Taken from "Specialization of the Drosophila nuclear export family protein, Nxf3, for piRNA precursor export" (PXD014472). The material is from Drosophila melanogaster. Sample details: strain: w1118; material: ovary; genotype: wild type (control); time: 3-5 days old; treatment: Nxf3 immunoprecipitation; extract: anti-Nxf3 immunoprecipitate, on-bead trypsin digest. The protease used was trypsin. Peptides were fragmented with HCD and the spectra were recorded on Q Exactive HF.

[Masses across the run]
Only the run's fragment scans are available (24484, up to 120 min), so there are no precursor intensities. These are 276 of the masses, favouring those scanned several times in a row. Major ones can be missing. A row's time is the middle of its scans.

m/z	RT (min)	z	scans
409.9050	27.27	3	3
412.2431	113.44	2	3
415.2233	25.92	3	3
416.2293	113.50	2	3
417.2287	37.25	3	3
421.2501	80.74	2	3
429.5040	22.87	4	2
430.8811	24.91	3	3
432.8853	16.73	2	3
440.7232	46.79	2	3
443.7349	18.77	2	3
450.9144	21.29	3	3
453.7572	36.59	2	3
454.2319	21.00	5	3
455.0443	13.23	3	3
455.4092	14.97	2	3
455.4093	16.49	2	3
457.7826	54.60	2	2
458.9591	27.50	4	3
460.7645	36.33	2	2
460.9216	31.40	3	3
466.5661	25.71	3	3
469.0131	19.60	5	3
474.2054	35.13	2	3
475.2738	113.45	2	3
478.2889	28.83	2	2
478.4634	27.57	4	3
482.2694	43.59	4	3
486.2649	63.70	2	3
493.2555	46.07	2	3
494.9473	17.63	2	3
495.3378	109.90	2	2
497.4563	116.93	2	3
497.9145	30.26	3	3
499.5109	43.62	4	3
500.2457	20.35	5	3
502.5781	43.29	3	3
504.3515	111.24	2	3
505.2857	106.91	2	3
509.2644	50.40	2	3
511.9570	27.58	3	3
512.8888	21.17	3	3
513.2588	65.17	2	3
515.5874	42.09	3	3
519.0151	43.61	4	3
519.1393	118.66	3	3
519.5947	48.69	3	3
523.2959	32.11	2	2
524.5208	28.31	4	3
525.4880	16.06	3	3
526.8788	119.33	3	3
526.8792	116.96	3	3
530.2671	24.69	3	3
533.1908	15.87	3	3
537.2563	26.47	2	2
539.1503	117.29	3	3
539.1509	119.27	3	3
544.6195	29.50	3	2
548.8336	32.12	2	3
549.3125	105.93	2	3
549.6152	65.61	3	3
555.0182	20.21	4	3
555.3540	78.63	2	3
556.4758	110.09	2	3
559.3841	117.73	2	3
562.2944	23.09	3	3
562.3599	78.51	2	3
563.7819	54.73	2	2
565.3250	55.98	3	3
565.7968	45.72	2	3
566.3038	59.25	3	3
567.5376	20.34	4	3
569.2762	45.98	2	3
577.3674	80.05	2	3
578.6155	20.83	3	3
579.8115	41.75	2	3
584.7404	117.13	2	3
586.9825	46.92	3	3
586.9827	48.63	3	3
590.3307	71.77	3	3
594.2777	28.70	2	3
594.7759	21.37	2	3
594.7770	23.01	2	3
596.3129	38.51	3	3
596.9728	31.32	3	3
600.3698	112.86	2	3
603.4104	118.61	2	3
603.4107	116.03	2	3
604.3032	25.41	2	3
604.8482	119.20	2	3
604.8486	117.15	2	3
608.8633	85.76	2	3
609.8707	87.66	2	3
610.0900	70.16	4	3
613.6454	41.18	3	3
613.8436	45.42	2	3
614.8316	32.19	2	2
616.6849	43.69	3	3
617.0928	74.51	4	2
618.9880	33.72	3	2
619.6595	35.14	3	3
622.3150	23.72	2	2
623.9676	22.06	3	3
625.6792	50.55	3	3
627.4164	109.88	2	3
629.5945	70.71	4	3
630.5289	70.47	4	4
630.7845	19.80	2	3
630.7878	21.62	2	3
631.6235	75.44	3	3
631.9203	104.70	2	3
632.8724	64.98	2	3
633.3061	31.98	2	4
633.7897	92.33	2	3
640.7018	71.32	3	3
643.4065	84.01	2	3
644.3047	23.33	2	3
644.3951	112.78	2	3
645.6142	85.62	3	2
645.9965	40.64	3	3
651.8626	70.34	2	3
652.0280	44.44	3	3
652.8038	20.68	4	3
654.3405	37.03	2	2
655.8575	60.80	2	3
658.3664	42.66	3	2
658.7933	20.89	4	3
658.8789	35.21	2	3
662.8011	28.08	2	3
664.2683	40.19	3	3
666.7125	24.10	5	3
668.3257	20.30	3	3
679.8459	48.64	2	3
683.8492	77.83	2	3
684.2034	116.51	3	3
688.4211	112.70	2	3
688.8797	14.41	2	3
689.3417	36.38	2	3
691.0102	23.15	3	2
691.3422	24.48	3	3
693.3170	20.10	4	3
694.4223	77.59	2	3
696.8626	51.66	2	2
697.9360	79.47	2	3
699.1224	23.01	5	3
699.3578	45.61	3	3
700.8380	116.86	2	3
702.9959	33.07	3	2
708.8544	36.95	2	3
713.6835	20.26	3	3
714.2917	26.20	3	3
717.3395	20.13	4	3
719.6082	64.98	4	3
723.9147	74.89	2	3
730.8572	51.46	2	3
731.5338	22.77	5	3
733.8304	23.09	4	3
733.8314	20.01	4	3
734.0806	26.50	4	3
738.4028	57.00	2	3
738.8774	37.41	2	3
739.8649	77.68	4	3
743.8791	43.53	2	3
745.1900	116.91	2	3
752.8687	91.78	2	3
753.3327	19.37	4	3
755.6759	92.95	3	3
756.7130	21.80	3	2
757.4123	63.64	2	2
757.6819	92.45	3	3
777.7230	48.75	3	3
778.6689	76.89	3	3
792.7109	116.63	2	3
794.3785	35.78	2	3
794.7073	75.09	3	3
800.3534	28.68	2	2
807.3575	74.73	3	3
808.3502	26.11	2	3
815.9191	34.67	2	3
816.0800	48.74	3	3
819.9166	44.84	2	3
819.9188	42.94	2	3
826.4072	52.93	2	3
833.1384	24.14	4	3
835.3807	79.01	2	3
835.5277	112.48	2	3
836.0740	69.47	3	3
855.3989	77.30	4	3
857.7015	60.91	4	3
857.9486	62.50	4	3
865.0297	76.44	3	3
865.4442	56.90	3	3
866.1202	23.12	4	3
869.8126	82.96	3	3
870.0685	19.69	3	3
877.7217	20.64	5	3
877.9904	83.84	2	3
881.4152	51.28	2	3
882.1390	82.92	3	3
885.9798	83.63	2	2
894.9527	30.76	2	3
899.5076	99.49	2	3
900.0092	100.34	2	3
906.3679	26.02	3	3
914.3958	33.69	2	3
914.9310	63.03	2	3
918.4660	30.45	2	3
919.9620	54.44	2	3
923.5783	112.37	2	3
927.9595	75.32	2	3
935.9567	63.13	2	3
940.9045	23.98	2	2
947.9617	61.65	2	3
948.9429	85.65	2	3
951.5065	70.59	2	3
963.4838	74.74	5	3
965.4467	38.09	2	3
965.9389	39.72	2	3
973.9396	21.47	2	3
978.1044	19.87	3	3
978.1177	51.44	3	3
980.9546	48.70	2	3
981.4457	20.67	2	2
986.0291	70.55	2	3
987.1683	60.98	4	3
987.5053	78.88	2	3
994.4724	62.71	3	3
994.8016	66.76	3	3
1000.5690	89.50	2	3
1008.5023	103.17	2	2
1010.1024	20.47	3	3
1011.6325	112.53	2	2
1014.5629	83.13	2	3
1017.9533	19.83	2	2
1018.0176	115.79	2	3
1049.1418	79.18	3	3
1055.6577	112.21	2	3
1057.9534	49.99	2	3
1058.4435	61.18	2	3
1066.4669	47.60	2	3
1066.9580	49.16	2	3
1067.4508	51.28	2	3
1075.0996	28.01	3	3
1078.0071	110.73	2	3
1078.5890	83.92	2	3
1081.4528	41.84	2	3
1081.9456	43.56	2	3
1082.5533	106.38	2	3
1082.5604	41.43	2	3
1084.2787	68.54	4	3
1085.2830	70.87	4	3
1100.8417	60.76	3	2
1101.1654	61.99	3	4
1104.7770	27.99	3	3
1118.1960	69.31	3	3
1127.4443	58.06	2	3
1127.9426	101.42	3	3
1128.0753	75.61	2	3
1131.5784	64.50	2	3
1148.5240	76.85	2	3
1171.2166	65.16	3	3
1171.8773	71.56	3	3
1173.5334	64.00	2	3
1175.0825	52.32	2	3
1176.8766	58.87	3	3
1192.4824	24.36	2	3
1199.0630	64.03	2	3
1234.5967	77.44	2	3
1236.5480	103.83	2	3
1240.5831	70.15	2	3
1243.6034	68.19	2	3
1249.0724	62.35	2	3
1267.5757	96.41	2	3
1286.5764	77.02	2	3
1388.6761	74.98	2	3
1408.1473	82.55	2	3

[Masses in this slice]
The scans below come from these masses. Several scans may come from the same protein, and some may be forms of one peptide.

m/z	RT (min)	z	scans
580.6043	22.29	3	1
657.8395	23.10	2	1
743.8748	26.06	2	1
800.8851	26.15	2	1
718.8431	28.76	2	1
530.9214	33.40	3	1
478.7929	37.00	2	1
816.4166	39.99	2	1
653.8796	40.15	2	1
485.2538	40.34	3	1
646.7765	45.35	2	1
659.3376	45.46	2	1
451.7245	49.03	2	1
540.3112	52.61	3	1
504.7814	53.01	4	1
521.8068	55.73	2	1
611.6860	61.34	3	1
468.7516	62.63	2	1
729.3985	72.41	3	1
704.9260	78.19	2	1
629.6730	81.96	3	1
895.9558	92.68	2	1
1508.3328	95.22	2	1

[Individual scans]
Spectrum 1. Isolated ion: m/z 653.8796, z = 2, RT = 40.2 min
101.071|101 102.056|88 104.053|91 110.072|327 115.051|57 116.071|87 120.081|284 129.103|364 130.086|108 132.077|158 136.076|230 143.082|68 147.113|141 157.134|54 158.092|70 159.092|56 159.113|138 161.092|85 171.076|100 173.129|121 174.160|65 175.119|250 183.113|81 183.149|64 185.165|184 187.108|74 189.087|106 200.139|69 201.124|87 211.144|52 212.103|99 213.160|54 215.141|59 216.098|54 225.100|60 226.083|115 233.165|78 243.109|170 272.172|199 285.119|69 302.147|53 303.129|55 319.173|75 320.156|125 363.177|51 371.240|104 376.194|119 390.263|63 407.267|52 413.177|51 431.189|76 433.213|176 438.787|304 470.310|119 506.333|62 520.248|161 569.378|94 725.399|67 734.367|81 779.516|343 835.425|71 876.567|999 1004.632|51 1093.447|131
Putative peptide: STNQPPLVVVPR (confident)
Peak assignments: 101.071 is imm Q; 158.092 is y1-NH3+; 161.092 is a2+; 171.076 is b2-H2O+; 175.119 is y1+; 189.087 is b2+; 272.172 is y2+; 285.119 is b3-H2O+; 303.129 is b3+; 371.240 is y3+; 390.263 is y7++; 407.267 is int PPLV; 413.177 is b4-H2O+; 431.189 is b4+; 438.787 is y8++; 470.310 is y4+; 506.333 is int PPLVV; 569.378 is y5+; 779.516 is y7+; 876.567 is y8+; 1004.632 is y9+

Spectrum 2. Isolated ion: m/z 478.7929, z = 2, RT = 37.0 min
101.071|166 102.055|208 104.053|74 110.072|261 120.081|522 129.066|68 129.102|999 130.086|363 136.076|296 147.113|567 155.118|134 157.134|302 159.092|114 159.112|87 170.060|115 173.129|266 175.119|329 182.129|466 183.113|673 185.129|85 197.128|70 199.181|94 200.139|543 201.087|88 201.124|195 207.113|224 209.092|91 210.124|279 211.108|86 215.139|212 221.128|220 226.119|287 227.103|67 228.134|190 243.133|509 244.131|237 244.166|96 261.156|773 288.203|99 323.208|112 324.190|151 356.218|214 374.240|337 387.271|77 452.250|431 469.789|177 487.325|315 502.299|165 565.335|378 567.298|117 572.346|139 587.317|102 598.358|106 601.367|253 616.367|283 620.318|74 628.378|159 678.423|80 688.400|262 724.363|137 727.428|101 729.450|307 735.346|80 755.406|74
Putative peptide: QVLEIINK (confident)
Peak assignments: 101.071 is a1+; 102.055 is imm E; 129.102 is y1-H2O+; 130.086 is y1-NH3+; 147.113 is y1+; 200.139 is a2+; 210.124 is b2-H2O+; 211.108 is b2-NH3+; 215.139 is int LE-CO; 228.134 is b2+; 243.133 is int LE; 244.131 is y2-NH3+; 244.166 is y4++; 261.156 is y2+; 323.208 is b3-H2O+; 324.190 is b3-NH3+; 356.218 is int LEI; 374.240 is y3+; 452.250 is b4-H2O+; 469.789 is parent-H2O++; 487.325 is y4+; 565.335 is b5-H2O+; 598.358 is y5-H2O+; 616.367 is y5+; 678.423 is b6-H2O+; 729.450 is y6+

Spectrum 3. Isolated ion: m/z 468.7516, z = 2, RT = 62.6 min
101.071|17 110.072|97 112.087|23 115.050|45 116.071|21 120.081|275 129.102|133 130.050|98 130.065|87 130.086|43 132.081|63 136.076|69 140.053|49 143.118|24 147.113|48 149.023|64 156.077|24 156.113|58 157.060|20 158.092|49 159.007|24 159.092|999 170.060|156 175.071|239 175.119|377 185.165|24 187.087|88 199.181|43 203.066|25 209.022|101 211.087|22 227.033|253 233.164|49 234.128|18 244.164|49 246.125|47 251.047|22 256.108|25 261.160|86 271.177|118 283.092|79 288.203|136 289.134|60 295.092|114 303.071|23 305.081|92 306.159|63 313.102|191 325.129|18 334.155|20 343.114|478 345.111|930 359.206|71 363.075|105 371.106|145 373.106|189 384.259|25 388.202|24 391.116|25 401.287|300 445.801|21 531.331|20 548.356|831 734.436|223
Putative peptide: DSWFLLR (confident)
Peak assignments: 112.087 is imm R-NH3; 120.081 is imm F; 158.092 is y1-NH3+; 159.092 is imm W; 175.071 is a2+; 175.119 is y1+; 203.066 is b2+; 233.164 is int FL-CO; 261.160 is int FL; 271.177 is y2-NH3+; 288.203 is y2+; 306.159 is int WF-CO; 334.155 is int WF; 359.206 is y5-NH3++; 384.259 is y3-NH3+; 401.287 is y3+; 531.331 is y4-NH3+; 548.356 is y4+; 734.436 is y5+

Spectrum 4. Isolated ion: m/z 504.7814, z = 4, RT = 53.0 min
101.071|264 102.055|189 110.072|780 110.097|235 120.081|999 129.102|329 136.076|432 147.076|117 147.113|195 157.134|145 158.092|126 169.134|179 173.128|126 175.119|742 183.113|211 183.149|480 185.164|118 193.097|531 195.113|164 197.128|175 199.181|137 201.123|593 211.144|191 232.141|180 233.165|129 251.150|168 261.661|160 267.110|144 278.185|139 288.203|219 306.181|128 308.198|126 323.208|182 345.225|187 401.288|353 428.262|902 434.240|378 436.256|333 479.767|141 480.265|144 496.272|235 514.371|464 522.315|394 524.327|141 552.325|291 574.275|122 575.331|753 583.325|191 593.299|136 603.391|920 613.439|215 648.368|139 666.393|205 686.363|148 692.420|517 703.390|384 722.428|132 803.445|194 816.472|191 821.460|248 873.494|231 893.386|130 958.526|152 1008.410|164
Putative peptide: VPLSSGYQLLHEPLHLGR (probable)
Peak assignments: 101.071 is imm Q; 102.055 is imm E; 110.072 is imm H; 136.076 is imm Y; 158.092 is y1-NH3+; 169.134 is a2+; 175.119 is y1+; 197.128 is b2+; 232.141 is y2+; 345.225 is y3+; 479.767 is y8++; 480.265 is y8++ 13C; 648.368 is y11-NH3++; 692.420 is y6+; 803.445 is y7-H2O+; 821.460 is y7+; 958.526 is y8+

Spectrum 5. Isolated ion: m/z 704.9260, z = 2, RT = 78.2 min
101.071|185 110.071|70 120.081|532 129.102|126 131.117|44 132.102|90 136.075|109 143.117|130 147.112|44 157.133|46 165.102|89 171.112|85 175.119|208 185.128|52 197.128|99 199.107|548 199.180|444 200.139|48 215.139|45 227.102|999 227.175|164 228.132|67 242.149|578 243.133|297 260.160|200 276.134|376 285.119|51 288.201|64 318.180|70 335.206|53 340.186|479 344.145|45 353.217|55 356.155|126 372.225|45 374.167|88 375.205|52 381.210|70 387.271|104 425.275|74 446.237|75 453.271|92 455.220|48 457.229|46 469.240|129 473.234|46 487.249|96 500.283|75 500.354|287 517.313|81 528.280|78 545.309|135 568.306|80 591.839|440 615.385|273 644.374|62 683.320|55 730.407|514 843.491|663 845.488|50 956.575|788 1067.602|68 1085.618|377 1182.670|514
Putative peptide: LLPELLDDIVLR (confident)
Peak assignments: 175.119 is y1+; 199.107 is int PE-CO; 199.180 is a2+; 215.139 is int EL-CO; 227.102 is int PE; 227.175 is b2+; 243.133 is int EL; 288.201 is y2+; 340.186 is int LPE; 344.145 is int LDD; 387.271 is y3+; 425.275 is a4+; 453.271 is b4+; 457.229 is int LLDD; 500.354 is y4+; 591.839 is y10++; 615.385 is y5+; 683.320 is int PELLDD; 730.407 is y6+; 843.491 is y7+; 956.575 is y8+; 1067.602 is y9-H2O+; 1085.618 is y9+; 1182.670 is y10+

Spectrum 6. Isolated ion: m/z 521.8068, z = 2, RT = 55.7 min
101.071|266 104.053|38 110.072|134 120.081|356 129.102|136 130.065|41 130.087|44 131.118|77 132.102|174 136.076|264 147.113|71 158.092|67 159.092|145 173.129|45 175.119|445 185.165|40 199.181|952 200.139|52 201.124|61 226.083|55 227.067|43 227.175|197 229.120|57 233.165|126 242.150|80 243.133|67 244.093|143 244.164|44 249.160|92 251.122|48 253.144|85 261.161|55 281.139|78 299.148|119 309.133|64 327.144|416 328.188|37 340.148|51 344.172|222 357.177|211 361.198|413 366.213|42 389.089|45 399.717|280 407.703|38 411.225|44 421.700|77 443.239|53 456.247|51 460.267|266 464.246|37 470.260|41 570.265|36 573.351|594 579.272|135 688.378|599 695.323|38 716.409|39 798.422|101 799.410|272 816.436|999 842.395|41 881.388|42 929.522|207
Putative peptide: LLQDLVWR (confident)
Peak assignments: 101.071 is imm Q; 158.092 is y1-NH3+; 159.092 is imm W; 175.119 is y1+; 199.181 is a2+; 201.124 is int DL-CO; 227.175 is b2+; 229.120 is int DL; 242.150 is int LQ; 244.093 is int QD; 328.188 is int DLV; 344.172 is y2-NH3+; 357.177 is int LQD; 361.198 is y2+; 399.717 is y6-H2O++; 443.239 is y3-NH3+; 456.247 is int QDLV; 460.267 is y3+; 470.260 is b4+; 573.351 is y4+; 688.378 is y5+; 798.422 is y6-H2O+; 799.410 is y6-NH3+; 816.436 is y6+; 929.522 is y7+

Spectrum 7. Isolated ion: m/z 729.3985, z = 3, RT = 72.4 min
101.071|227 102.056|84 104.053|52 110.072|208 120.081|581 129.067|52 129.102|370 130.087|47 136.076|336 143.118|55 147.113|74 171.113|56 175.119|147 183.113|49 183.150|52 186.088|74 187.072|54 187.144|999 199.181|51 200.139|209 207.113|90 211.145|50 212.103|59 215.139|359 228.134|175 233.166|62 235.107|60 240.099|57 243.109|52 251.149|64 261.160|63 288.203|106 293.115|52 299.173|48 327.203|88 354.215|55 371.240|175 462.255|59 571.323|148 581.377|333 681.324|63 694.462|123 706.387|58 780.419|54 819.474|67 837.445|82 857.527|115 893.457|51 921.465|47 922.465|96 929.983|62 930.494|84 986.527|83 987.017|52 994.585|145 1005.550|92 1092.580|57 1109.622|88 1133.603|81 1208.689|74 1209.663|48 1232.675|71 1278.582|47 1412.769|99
Putative peptide: TILGQNFGFVDHYLPIPVR (confident)
Peak assignments: 101.071 is imm Q; 110.072 is imm H; 120.081 is imm F; 136.076 is imm Y; 143.118 is int LG-CO; 171.113 is int LG; 175.119 is y1+; 183.150 is int LP-CO; 186.088 is int GQ; 187.144 is a2+; 211.145 is int LP; 215.139 is b2+; 243.109 is int QN; 299.173 is int LGQ; 354.215 is y3-NH3+; 371.240 is y3+; 581.377 is y5+; 694.462 is y6+; 780.419 is y13++; 837.445 is y14++; 857.527 is y7+; 921.465 is y16-NH3++; 929.983 is y16++; 986.527 is y17++; 994.585 is y8+; 1092.580 is y9-NH3+; 1109.622 is y9+; 1208.689 is y10+; 1412.769 is y12+

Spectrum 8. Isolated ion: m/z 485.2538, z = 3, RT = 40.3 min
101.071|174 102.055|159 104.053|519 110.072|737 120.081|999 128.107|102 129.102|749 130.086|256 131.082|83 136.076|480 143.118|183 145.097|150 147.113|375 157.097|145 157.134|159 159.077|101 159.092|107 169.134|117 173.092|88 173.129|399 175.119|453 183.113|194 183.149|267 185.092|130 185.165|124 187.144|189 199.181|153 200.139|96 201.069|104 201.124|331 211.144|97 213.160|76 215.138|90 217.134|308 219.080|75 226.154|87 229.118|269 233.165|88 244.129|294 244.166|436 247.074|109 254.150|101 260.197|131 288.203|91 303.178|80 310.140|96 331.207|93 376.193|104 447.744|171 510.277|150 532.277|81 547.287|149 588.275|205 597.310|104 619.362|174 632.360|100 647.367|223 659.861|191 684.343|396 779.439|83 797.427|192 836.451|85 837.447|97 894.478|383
Putative peptide: LDSPFPLSSPHTR (confident)
Peak assignments: 110.072 is imm H; 120.081 is imm F; 175.119 is y1+; 201.124 is a2+; 229.118 is b2+; 447.744 is y8++; 510.277 is y4+; 597.310 is y5+; 684.343 is y6+; 797.427 is y7+; 894.478 is y8+

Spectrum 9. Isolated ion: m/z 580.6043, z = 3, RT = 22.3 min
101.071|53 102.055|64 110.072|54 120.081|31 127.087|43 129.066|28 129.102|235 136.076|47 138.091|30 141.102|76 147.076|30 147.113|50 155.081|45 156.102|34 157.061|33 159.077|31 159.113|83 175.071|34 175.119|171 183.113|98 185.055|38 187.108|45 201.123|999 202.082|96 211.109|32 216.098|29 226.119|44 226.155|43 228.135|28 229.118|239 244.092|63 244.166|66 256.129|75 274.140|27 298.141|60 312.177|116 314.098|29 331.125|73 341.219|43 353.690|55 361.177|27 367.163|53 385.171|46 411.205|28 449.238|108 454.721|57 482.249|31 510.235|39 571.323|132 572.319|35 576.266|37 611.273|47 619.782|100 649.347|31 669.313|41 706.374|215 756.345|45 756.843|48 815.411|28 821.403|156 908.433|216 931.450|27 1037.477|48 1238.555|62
Putative peptide: DLSSVSNESN(deam)GSLHHR (confident)
Peak assignments: 102.055 is imm E; 110.072 is imm H; 147.076 is int SS-CO; 157.061 is int SS-H2O; 159.113 is int SV-CO; 175.071 is int SS; 175.119 is y1+; 187.108 is int SV; 201.123 is a2+; 202.082 is int SN; 211.109 is b2-H2O+; 216.098 is int NE-CO; 229.118 is b2+; 244.092 is int NE; 256.129 is int SSV-H2O; 274.140 is int SSV; 298.141 is b3-H2O+; 312.177 is y2+; 331.125 is int SNE; 353.690 is y6++; 385.171 is b4-H2O+; 411.205 is y7++; 449.238 is y3+; 454.721 is y8++; 510.235 is y9-H2O++; 576.266 is y10++; 611.273 is y11-NH3++; 619.782 is y11++; 649.347 is y5+; 669.313 is y12++; 706.374 is y6+; 756.345 is y14++; 756.843 is y14++ 13C; 821.403 is y7+; 908.433 is y8+; 1037.477 is y9+; 1238.555 is y11+

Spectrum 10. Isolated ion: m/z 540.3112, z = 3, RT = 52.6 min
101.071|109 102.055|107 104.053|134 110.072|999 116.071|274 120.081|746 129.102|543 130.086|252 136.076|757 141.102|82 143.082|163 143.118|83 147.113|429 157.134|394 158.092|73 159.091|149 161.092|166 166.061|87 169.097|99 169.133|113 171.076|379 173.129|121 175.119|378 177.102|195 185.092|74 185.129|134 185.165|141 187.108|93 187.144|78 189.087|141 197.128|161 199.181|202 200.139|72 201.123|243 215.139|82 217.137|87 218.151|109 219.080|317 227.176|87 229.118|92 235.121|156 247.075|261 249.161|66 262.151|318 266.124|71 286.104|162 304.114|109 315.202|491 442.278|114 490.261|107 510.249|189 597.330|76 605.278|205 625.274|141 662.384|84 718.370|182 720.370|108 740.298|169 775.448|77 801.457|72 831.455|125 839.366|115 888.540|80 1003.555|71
Putative peptide: STDLGGPLHSLIIPAK (probable)
Peak assignments: 110.072 is imm H; 129.102 is y1-H2O+; 130.086 is y1-NH3+; 147.113 is y1+; 161.092 is a2+; 171.076 is b2-H2O+; 189.087 is b2+; 200.139 is y2-H2O+; 201.123 is y2-NH3+; 218.151 is y2+; 286.104 is b3-H2O+; 304.114 is b3+; 315.202 is y3+

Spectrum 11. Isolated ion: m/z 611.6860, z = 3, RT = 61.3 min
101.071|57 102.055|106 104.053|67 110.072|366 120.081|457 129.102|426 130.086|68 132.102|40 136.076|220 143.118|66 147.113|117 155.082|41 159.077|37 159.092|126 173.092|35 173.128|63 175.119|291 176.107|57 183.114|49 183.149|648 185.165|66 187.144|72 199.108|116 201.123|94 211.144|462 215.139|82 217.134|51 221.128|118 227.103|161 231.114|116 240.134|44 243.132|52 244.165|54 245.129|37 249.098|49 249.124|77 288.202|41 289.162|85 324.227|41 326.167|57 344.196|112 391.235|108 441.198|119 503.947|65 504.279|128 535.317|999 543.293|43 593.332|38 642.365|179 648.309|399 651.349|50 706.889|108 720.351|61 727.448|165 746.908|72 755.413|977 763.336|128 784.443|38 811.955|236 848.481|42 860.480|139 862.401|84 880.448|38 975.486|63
Putative peptide: LPLPEVDWRPIQTLR (confident)
Peak assignments: 101.071 is imm Q; 102.055 is imm E; 159.092 is imm W; 175.119 is y1+; 183.149 is a2+; 187.144 is int TL-CO; 199.108 is int PE-CO; 211.144 is b2+; 215.139 is int TL; 227.103 is int PE; 288.202 is y2+; 324.227 is b3+; 441.198 is int PEVD; 503.947 is y12+++; 535.317 is y8++; 642.365 is y10++; 706.889 is y11++; 727.448 is y6+; 755.413 is y12++; 811.955 is y13++; 860.480 is y14++

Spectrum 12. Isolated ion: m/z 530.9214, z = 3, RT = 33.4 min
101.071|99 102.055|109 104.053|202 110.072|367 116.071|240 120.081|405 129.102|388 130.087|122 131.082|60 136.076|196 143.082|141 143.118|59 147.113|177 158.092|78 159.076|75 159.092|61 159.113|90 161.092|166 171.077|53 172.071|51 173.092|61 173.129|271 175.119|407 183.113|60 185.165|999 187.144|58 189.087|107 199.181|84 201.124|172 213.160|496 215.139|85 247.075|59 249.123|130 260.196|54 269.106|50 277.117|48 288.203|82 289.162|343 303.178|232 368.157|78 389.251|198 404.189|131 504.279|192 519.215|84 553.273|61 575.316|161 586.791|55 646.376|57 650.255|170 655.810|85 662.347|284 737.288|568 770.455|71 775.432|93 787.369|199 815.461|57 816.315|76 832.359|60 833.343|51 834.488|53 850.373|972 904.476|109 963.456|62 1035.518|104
Putative peptide: STTEHMELSADTLR (confident)
Peak assignments: 102.055 is imm E; 104.053 is imm M; 110.072 is imm H; 158.092 is y1-NH3+; 161.092 is a2+; 171.077 is b2-H2O+; 175.119 is y1+; 189.087 is b2+; 288.203 is y2+; 368.157 is int TEH; 389.251 is y3+; 504.279 is y4+; 575.316 is y5+; 586.791 is y10++; 662.347 is y6+; 775.432 is y7+; 816.315 is b7+; 904.476 is y8+; 1035.518 is y9+

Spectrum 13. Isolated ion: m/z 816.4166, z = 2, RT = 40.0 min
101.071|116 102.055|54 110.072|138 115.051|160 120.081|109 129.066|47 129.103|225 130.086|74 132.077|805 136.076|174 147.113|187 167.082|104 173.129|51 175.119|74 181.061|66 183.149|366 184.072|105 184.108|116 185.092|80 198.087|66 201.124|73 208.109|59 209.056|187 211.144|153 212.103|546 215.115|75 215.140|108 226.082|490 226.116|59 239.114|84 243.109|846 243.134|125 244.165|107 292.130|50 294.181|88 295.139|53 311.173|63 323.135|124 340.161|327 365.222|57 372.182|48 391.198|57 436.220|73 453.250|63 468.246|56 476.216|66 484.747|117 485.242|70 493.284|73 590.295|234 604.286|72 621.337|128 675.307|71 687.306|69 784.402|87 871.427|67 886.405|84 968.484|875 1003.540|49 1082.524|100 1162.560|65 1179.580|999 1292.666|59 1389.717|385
Putative peptide: NQPLPNPSYQQAFK (confident)
Peak assignments: 101.071 is imm Q; 120.081 is imm F; 129.103 is y1-H2O+; 130.086 is y1-NH3+; 136.076 is imm Y; 147.113 is y1+; 167.082 is int PS-H2O; 183.149 is int PL-CO; 184.108 is int PN-CO; 185.092 is int PS; 211.144 is int PL; 212.103 is int PN; 215.115 is a2+; 226.082 is b2-NH3+; 243.109 is b2+; 292.130 is int YQ; 294.181 is y2+; 323.135 is b3-NH3+; 340.161 is b3+; 365.222 is y3+; 436.220 is y7++; 453.250 is b4+; 476.216 is int PSYQ; 484.747 is y8++; 493.284 is y4+; 590.295 is y10++; 621.337 is y5+; 675.307 is int PSYQQA; 687.306 is int PNPSYQ; 784.402 is y6+; 871.427 is y7+; 968.484 is y8+; 1082.524 is y9+; 1162.560 is y10-NH3+; 1179.580 is y10+; 1292.666 is y11+; 1389.717 is y12+

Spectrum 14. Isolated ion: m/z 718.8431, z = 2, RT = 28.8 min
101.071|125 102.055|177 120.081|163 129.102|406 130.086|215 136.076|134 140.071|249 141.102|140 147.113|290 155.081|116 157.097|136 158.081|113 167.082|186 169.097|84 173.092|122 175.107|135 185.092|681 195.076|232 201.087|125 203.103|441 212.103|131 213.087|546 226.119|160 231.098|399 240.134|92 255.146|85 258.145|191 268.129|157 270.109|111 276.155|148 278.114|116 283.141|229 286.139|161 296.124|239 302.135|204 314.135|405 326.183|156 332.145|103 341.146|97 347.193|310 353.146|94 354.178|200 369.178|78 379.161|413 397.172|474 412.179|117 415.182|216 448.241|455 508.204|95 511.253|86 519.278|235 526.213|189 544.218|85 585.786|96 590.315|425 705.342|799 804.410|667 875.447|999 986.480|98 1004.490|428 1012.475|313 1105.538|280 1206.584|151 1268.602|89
Putative peptide: APGGAAPFYNSEQK (probable)
Peak assignments: 101.071 is imm Q; 102.055 is imm E; 120.081 is imm F; 129.102 is y1-H2O+; 130.086 is y1-NH3+; 136.076 is imm Y; 141.102 is a2+; 147.113 is y1+; 169.097 is b2+; 226.119 is b3+; 255.146 is a4+; 258.145 is y2-NH3+; 283.141 is b4+; 326.183 is a5+; 354.178 is b5+; 1012.475 is y8+; 1268.602 is y12+

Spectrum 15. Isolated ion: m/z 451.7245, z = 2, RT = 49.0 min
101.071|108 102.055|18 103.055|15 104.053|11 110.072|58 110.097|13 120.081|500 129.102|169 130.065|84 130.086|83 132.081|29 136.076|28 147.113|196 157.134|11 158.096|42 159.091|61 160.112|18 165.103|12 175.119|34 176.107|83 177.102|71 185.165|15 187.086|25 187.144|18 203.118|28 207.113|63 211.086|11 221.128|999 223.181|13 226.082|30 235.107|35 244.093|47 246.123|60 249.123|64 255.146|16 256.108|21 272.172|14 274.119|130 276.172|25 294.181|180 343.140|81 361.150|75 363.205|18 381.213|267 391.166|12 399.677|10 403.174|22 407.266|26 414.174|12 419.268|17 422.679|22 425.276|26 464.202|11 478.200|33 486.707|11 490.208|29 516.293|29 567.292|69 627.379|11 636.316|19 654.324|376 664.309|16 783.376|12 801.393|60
Putative peptide: TFSWSFK (confident)
Peak assignments: 120.081 is imm F; 129.102 is y1-H2O+; 130.086 is y1-NH3+; 147.113 is y1+; 159.091 is imm W; 207.113 is int FS-CO; 221.128 is a2+; 235.107 is int FS; 246.123 is int SW-CO; 249.123 is b2+; 256.108 is int SW-H2O; 274.119 is int SW; 276.172 is y2-H2O+; 294.181 is y2+; 343.140 is int SWS-H2O; 361.150 is int SWS; 363.205 is y3-H2O+; 381.213 is y3+; 567.292 is y4+; 636.316 is y5-H2O+; 654.324 is y5+; 783.376 is y6-H2O+; 801.393 is y6+

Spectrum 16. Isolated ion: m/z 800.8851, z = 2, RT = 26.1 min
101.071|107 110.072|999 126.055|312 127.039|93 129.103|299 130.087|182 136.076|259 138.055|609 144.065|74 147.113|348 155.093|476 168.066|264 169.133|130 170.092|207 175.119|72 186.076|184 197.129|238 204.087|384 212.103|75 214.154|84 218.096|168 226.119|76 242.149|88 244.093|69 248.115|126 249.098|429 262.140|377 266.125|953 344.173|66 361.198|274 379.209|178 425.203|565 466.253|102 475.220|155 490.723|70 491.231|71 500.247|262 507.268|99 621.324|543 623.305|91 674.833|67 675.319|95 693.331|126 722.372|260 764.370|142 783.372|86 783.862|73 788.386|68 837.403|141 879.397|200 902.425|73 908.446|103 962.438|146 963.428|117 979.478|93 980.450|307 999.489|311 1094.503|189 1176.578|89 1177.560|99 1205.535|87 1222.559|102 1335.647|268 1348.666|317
Putative peptide: HQLQDAADTPVYDK (confident)
Peak assignments: 101.071 is imm Q; 110.072 is imm H; 129.103 is y1-H2O+; 130.087 is y1-NH3+; 136.076 is imm Y; 147.113 is y1+; 169.133 is int PV-CO; 197.129 is int PV; 214.154 is int QL-CO; 242.149 is int QL; 244.093 is int QD; 248.115 is b2-H2O+; 249.098 is b2-NH3+; 262.140 is y2+; 266.125 is b2+; 361.198 is b3-H2O+; 379.209 is b3+; 425.203 is y3+; 475.220 is int PVYD; 490.723 is b9++; 507.268 is b4+; 621.324 is y5+; 675.319 is b6-H2O+; 693.331 is b6+; 722.372 is y6+; 764.370 is b7+; 837.403 is y7+; 879.397 is b8+; 962.438 is b9-H2O+; 979.478 is y9+; 980.450 is b9+; 1094.503 is y10+; 1205.535 is y11-NH3+; 1222.559 is y11+; 1335.647 is y12+

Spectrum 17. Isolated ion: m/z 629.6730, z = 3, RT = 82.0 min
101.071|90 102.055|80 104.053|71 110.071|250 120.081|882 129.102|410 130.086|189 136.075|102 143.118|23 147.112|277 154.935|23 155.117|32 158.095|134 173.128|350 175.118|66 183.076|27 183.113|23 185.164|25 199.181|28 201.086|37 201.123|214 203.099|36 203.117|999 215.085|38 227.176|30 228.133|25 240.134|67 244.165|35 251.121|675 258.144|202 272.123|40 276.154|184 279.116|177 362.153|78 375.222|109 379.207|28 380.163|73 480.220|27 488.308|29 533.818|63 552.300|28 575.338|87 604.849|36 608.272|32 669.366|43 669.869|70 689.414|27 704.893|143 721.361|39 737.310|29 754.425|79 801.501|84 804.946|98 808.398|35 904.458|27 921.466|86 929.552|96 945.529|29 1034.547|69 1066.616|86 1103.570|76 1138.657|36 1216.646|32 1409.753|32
Putative peptide: FMTVAEAAHQLLSIVEK (confident)
Peak assignments: 101.071 is imm Q; 102.055 is imm E; 104.053 is imm M; 110.071 is imm H; 120.081 is imm F; 129.102 is y1-H2O+; 130.086 is y1-NH3+; 147.112 is y1+; 173.128 is int TV-CO; 183.076 is int AE-H2O; 183.113 is int TV-H2O; 199.181 is int LL-CO; 201.086 is int AE; 201.123 is int TV; 227.176 is int LL; 251.121 is a2+; 258.144 is y2-H2O+; 272.123 is int AEA; 276.154 is y2+; 279.116 is b2+; 362.153 is b3-H2O+; 375.222 is y3+; 379.207 is int HQL; 380.163 is b3+; 488.308 is y4+; 533.818 is y9++; 575.338 is y5+; 604.849 is y11++; 669.366 is y12++; 704.893 is y13++; 754.425 is y14++; 801.501 is y7+; 804.946 is y15++; 929.552 is y8+; 1066.616 is y9+

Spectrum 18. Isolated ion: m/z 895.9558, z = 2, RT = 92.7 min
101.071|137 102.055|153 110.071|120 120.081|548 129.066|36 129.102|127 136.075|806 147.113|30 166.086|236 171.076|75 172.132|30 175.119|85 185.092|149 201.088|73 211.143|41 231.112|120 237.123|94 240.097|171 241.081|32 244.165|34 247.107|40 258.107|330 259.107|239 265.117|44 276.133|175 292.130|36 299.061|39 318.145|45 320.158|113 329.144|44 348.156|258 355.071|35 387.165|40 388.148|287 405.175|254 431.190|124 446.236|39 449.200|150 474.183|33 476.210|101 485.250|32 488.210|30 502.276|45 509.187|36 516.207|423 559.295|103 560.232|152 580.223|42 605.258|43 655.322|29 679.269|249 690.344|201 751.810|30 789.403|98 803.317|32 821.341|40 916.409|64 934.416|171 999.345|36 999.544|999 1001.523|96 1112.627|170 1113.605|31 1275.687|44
Putative peptide: (pyro)-QFEQYLPLVMGPVMR (confident)
Peak assignments: 101.071 is imm Q; 102.055 is imm E; 120.081 is imm F; 136.075 is imm Y; 175.119 is y1+; 211.143 is int LP; 231.112 is a2+; 240.097 is int EQ-H2O; 258.107 is int EQ; 259.107 is b2+; 292.130 is int QY; 387.165 is int FEQ-H2O; 388.148 is b3+; 405.175 is int FEQ; 485.250 is y4-NH3+; 488.210 is a4+; 502.276 is y4+; 516.207 is b4+; 559.295 is y5+; 679.269 is b5+; 690.344 is y6+; 789.403 is y7+; 999.544 is y9+; 1112.627 is y10+; 1275.687 is y11+

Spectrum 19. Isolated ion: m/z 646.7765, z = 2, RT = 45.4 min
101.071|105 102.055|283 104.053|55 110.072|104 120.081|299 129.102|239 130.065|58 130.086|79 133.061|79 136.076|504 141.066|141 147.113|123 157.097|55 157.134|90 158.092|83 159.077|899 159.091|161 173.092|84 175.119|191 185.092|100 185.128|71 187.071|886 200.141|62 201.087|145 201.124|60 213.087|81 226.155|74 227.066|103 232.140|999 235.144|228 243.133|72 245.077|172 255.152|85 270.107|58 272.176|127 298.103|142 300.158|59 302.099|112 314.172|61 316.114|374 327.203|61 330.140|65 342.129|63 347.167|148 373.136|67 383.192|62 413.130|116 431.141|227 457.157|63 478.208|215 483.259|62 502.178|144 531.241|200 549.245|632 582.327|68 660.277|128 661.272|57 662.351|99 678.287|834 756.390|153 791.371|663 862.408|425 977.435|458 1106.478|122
Putative peptide: DAEDALEAMDGR (confident)
Peak assignments: 102.055 is imm E; 104.053 is imm M; 157.134 is int AL-CO; 158.092 is y1-NH3+; 159.077 is a2+; 173.092 is int AE-CO; 175.119 is y1+; 185.128 is int AL; 187.071 is b2+; 201.087 is int AE; 227.066 is int ED-H2O; 232.140 is y2+; 243.133 is int LE; 245.077 is int ED; 298.103 is b3-H2O+; 300.158 is int DAL; 314.172 is int ALE; 316.114 is b3+; 330.140 is y3-NH3+; 347.167 is y3+; 413.130 is b4-H2O+; 431.141 is b4+; 478.208 is y4+; 502.178 is b5+; 549.245 is y5+; 660.277 is y6-H2O+; 678.287 is y6+; 791.371 is y7+; 862.408 is y8+; 977.435 is y9+; 1106.478 is y10+

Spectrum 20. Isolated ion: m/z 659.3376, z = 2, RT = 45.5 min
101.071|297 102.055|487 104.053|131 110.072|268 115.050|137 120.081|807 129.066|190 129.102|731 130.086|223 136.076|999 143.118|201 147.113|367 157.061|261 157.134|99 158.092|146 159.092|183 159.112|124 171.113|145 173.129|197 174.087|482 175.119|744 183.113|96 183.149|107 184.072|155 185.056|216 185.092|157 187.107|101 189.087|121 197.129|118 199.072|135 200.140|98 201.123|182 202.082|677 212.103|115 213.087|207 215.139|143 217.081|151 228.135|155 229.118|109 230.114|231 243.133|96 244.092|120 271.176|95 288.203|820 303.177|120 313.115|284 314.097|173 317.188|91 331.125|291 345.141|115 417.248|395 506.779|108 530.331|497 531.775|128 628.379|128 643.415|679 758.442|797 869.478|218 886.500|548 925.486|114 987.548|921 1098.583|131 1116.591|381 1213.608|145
Putative peptide: NSETQDLLEIR (confident)
Peak assignments: 101.071 is imm Q; 102.055 is imm E; 158.092 is y1-NH3+; 174.087 is a2+; 175.119 is y1+; 184.072 is b2-H2O+; 185.056 is b2-NH3+; 189.087 is int SE-CO; 199.072 is int SE-H2O; 201.123 is int DL-CO; 202.082 is b2+; 212.103 is int TQ-H2O; 215.139 is int LE-CO; 217.081 is int SE; 229.118 is int DL; 230.114 is int TQ; 243.133 is int LE; 244.092 is int QD; 271.176 is y2-NH3+; 288.203 is y2+; 313.115 is b3-H2O+; 314.097 is b3-NH3+; 331.125 is b3+; 345.141 is int TQD; 417.248 is y3+; 530.331 is y4+; 643.415 is y5+; 758.442 is y6+; 869.478 is y7-NH3+; 886.500 is y7+; 987.548 is y8+; 1098.583 is y9-H2O+; 1116.591 is y9+

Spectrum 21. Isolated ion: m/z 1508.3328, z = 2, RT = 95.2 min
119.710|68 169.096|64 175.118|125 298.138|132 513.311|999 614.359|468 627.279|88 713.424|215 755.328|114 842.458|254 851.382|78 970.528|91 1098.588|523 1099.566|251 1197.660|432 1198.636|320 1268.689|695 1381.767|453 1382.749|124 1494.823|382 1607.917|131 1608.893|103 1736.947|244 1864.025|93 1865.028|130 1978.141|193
Putative peptide: GLPAESQNQLLQQ(deam)ILLAVQQEVTPQLR (possible) or GLPAESQNQLLQ(deam)QILLAVQQEVTPQLR (unlikely)
Peak assignments, taking the likeliest candidate: 169.096 is int PA; 175.118 is y1+; 298.138 is int PAE; 513.311 is y4+; 614.359 is y5+; 713.424 is y6+; 842.458 is y7+; 970.528 is y8+; 1098.588 is y9+; 1197.660 is y10+; 1268.689 is y11+; 1381.767 is y12+; 1607.917 is y14+; 1736.947 is y15+; 1865.028 is y16+; 1978.141 is y17+

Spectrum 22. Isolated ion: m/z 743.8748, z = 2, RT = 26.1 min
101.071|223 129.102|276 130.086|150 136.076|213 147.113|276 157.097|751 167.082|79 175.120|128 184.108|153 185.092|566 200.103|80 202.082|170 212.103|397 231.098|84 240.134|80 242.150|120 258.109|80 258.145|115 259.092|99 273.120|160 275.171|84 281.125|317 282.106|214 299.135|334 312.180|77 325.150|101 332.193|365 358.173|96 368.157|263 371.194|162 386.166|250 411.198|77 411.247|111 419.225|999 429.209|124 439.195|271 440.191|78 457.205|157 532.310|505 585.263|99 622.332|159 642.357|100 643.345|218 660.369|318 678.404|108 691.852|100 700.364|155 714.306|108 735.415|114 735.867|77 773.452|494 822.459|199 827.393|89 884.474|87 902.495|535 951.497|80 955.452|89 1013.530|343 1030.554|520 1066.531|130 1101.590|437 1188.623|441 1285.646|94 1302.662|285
Putative peptide: SPNSAQELQISGQK (probable)
Peak assignments: 101.071 is imm Q; 129.102 is y1-H2O+; 130.086 is y1-NH3+; 147.113 is y1+; 157.097 is a2+; 167.082 is b2-H2O+; 184.108 is int PN-CO; 185.092 is b2+; 200.103 is int AQ; 202.082 is int NS; 212.103 is int PN; 242.150 is int LQ; 258.109 is int QE; 258.145 is y2-NH3+; 273.120 is int NSA; 275.171 is y2+; 281.125 is b3-H2O+; 282.106 is b3-NH3+; 299.135 is b3+; 332.193 is y3+; 358.173 is a4+; 368.157 is b4-H2O+; 371.194 is int QEL; 386.166 is b4+; 419.225 is y4+; 429.209 is a5+; 439.195 is b5-H2O+; 457.205 is b5+; 532.310 is y5+; 585.263 is b6+; 642.357 is y6-H2O+; 643.345 is y6-NH3+; 660.369 is y6+; 691.852 is y13-NH3++; 700.364 is y13++; 714.306 is b7+; 773.452 is y7+; 827.393 is b8+; 902.495 is y8+; 955.452 is b9+; 1013.530 is y9-NH3+; 1030.554 is y9+; 1101.590 is y10+; 1188.623 is y11+; 1285.646 is y12-NH3+; 1302.662 is y12+
Another precursor seems to contribute: EEYDESGPGIVHR/2 at m/z 744.34, with 175.120 is y1+; 259.092 is b2+; 312.180 is y2+; 411.247 is y3+; 678.404 is y6+; 822.459 is y8+; 951.497 is y9+; 1066.531 is y10+

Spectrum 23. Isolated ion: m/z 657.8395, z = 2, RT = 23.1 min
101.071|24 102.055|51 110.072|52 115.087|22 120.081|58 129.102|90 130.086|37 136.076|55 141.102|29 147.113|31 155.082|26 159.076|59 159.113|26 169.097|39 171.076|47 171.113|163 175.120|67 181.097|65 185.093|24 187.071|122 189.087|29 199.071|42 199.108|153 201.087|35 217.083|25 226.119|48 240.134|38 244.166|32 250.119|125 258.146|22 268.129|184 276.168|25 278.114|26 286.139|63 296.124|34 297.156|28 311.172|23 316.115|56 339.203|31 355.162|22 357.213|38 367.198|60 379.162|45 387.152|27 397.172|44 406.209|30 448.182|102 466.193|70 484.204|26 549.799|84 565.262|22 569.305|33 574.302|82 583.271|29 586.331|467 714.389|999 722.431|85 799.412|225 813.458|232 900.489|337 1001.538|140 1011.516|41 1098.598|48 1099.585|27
Putative peptide: ESPTSVGAPAAATR (confident)
Peak assignments: 102.055 is a1+; 141.102 is int AP-CO; 169.097 is int AP; 171.113 is int PT-CO; 175.120 is y1+; 181.097 is int PT-H2O; 185.093 is int SP; 189.087 is a2+; 199.071 is b2-H2O+; 199.108 is int PT; 217.083 is b2+; 226.119 is int GAP; 240.134 is int APA; 276.168 is y2+; 286.139 is a3+; 296.124 is b3-H2O+; 297.156 is int GAPA; 311.172 is int APAA; 397.172 is b4-H2O+; 484.204 is b5-H2O+; 549.799 is y12++; 569.305 is y6-NH3+; 583.271 is b6-H2O+; 586.331 is y6+; 714.389 is y8+; 813.458 is y9+; 900.489 is y10+; 1001.538 is y11+; 1098.598 is y12+

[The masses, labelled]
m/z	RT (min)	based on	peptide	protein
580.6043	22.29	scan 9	DLSSVSNESN(deam)GSLHHR	tho2
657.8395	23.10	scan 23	ESPTSVGAPAAATR	tho2
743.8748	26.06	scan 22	SPNSAQELQISGQK	fs(1)N
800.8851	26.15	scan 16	HQLQDAADTPVYDK	tho2
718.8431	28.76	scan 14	APGGAAPFYNSEQK	tho2
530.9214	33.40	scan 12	STTEHMELSADTLR	fs(1)N
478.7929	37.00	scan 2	QVLEIINK	Karybeta3
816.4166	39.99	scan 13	NQPLPNPSYQQAFK	fs(1)N
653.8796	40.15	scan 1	STNQPPLVVVPR	fs(1)N
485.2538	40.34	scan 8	LDSPFPLSSPHTR	fs(1)N
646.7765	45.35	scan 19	DAEDALEAMDGR	SC35-RB
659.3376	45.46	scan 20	NSETQDLLEIR	fs(1)N
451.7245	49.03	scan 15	TFSWSFK	-
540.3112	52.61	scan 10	STDLGGPLHSLIIPAK	Dph5
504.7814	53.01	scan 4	VPLSSGYQLLHEPLHLGR	fs(1)N
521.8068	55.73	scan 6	LLQDLVWR	fs(1)N
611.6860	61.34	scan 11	LPLPEVDWRPIQTLR	fs(1)N
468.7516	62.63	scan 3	DSWFLLR	tho2
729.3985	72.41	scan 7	TILGQNFGFVDHYLPIPVR	fs(1)N
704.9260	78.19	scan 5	LLPELLDDIVLR	fs(1)N
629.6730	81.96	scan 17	FMTVAEAAHQLLSIVEK	Dph5
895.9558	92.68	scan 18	(pyro)-QFEQYLPLVMGPVMR	Karybeta3
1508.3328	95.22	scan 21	GLPAESQNQLLQQ(deam)ILLAVQQEVTPQLR (only a guess)	Karybeta3, if the peptide is right

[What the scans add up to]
- Scans 1, 4, 5, 6, 7, 8, 11, 12, 13, 20 and 22: 11 peptides of EG:8D8.1 protein (fs(1)N, O76904). These scans cover residues 402-420, 489-500, 518-528, 706-713, 875-888, 961-973, 995-1012, 1162-1173, 1724-1737, 1748-1761 and 1947-1961 of its 2118 residues.
- Scans 2 and 18: 2 peptides of FI07923p (Karybeta3, Q9VN44). These scans cover residues 619-633 and 793-800 of its 1105 residues. Scan 21 may belong here too.
- Scans 3, 9, 14, 16 and 23: 5 peptides of THO complex subunit 2 (tho2, E2QCS8). These scans cover residues 82-95, 1026-1032, 1263-1276, 1294-1307 and 1486-1501 of its 1642 residues.
- Scans 10 and 17: 2 peptides of diphthine methyl ester synthase (Dph5, Q8IN02). These scans cover residues 187-203 and 242-257 of its 281 residues.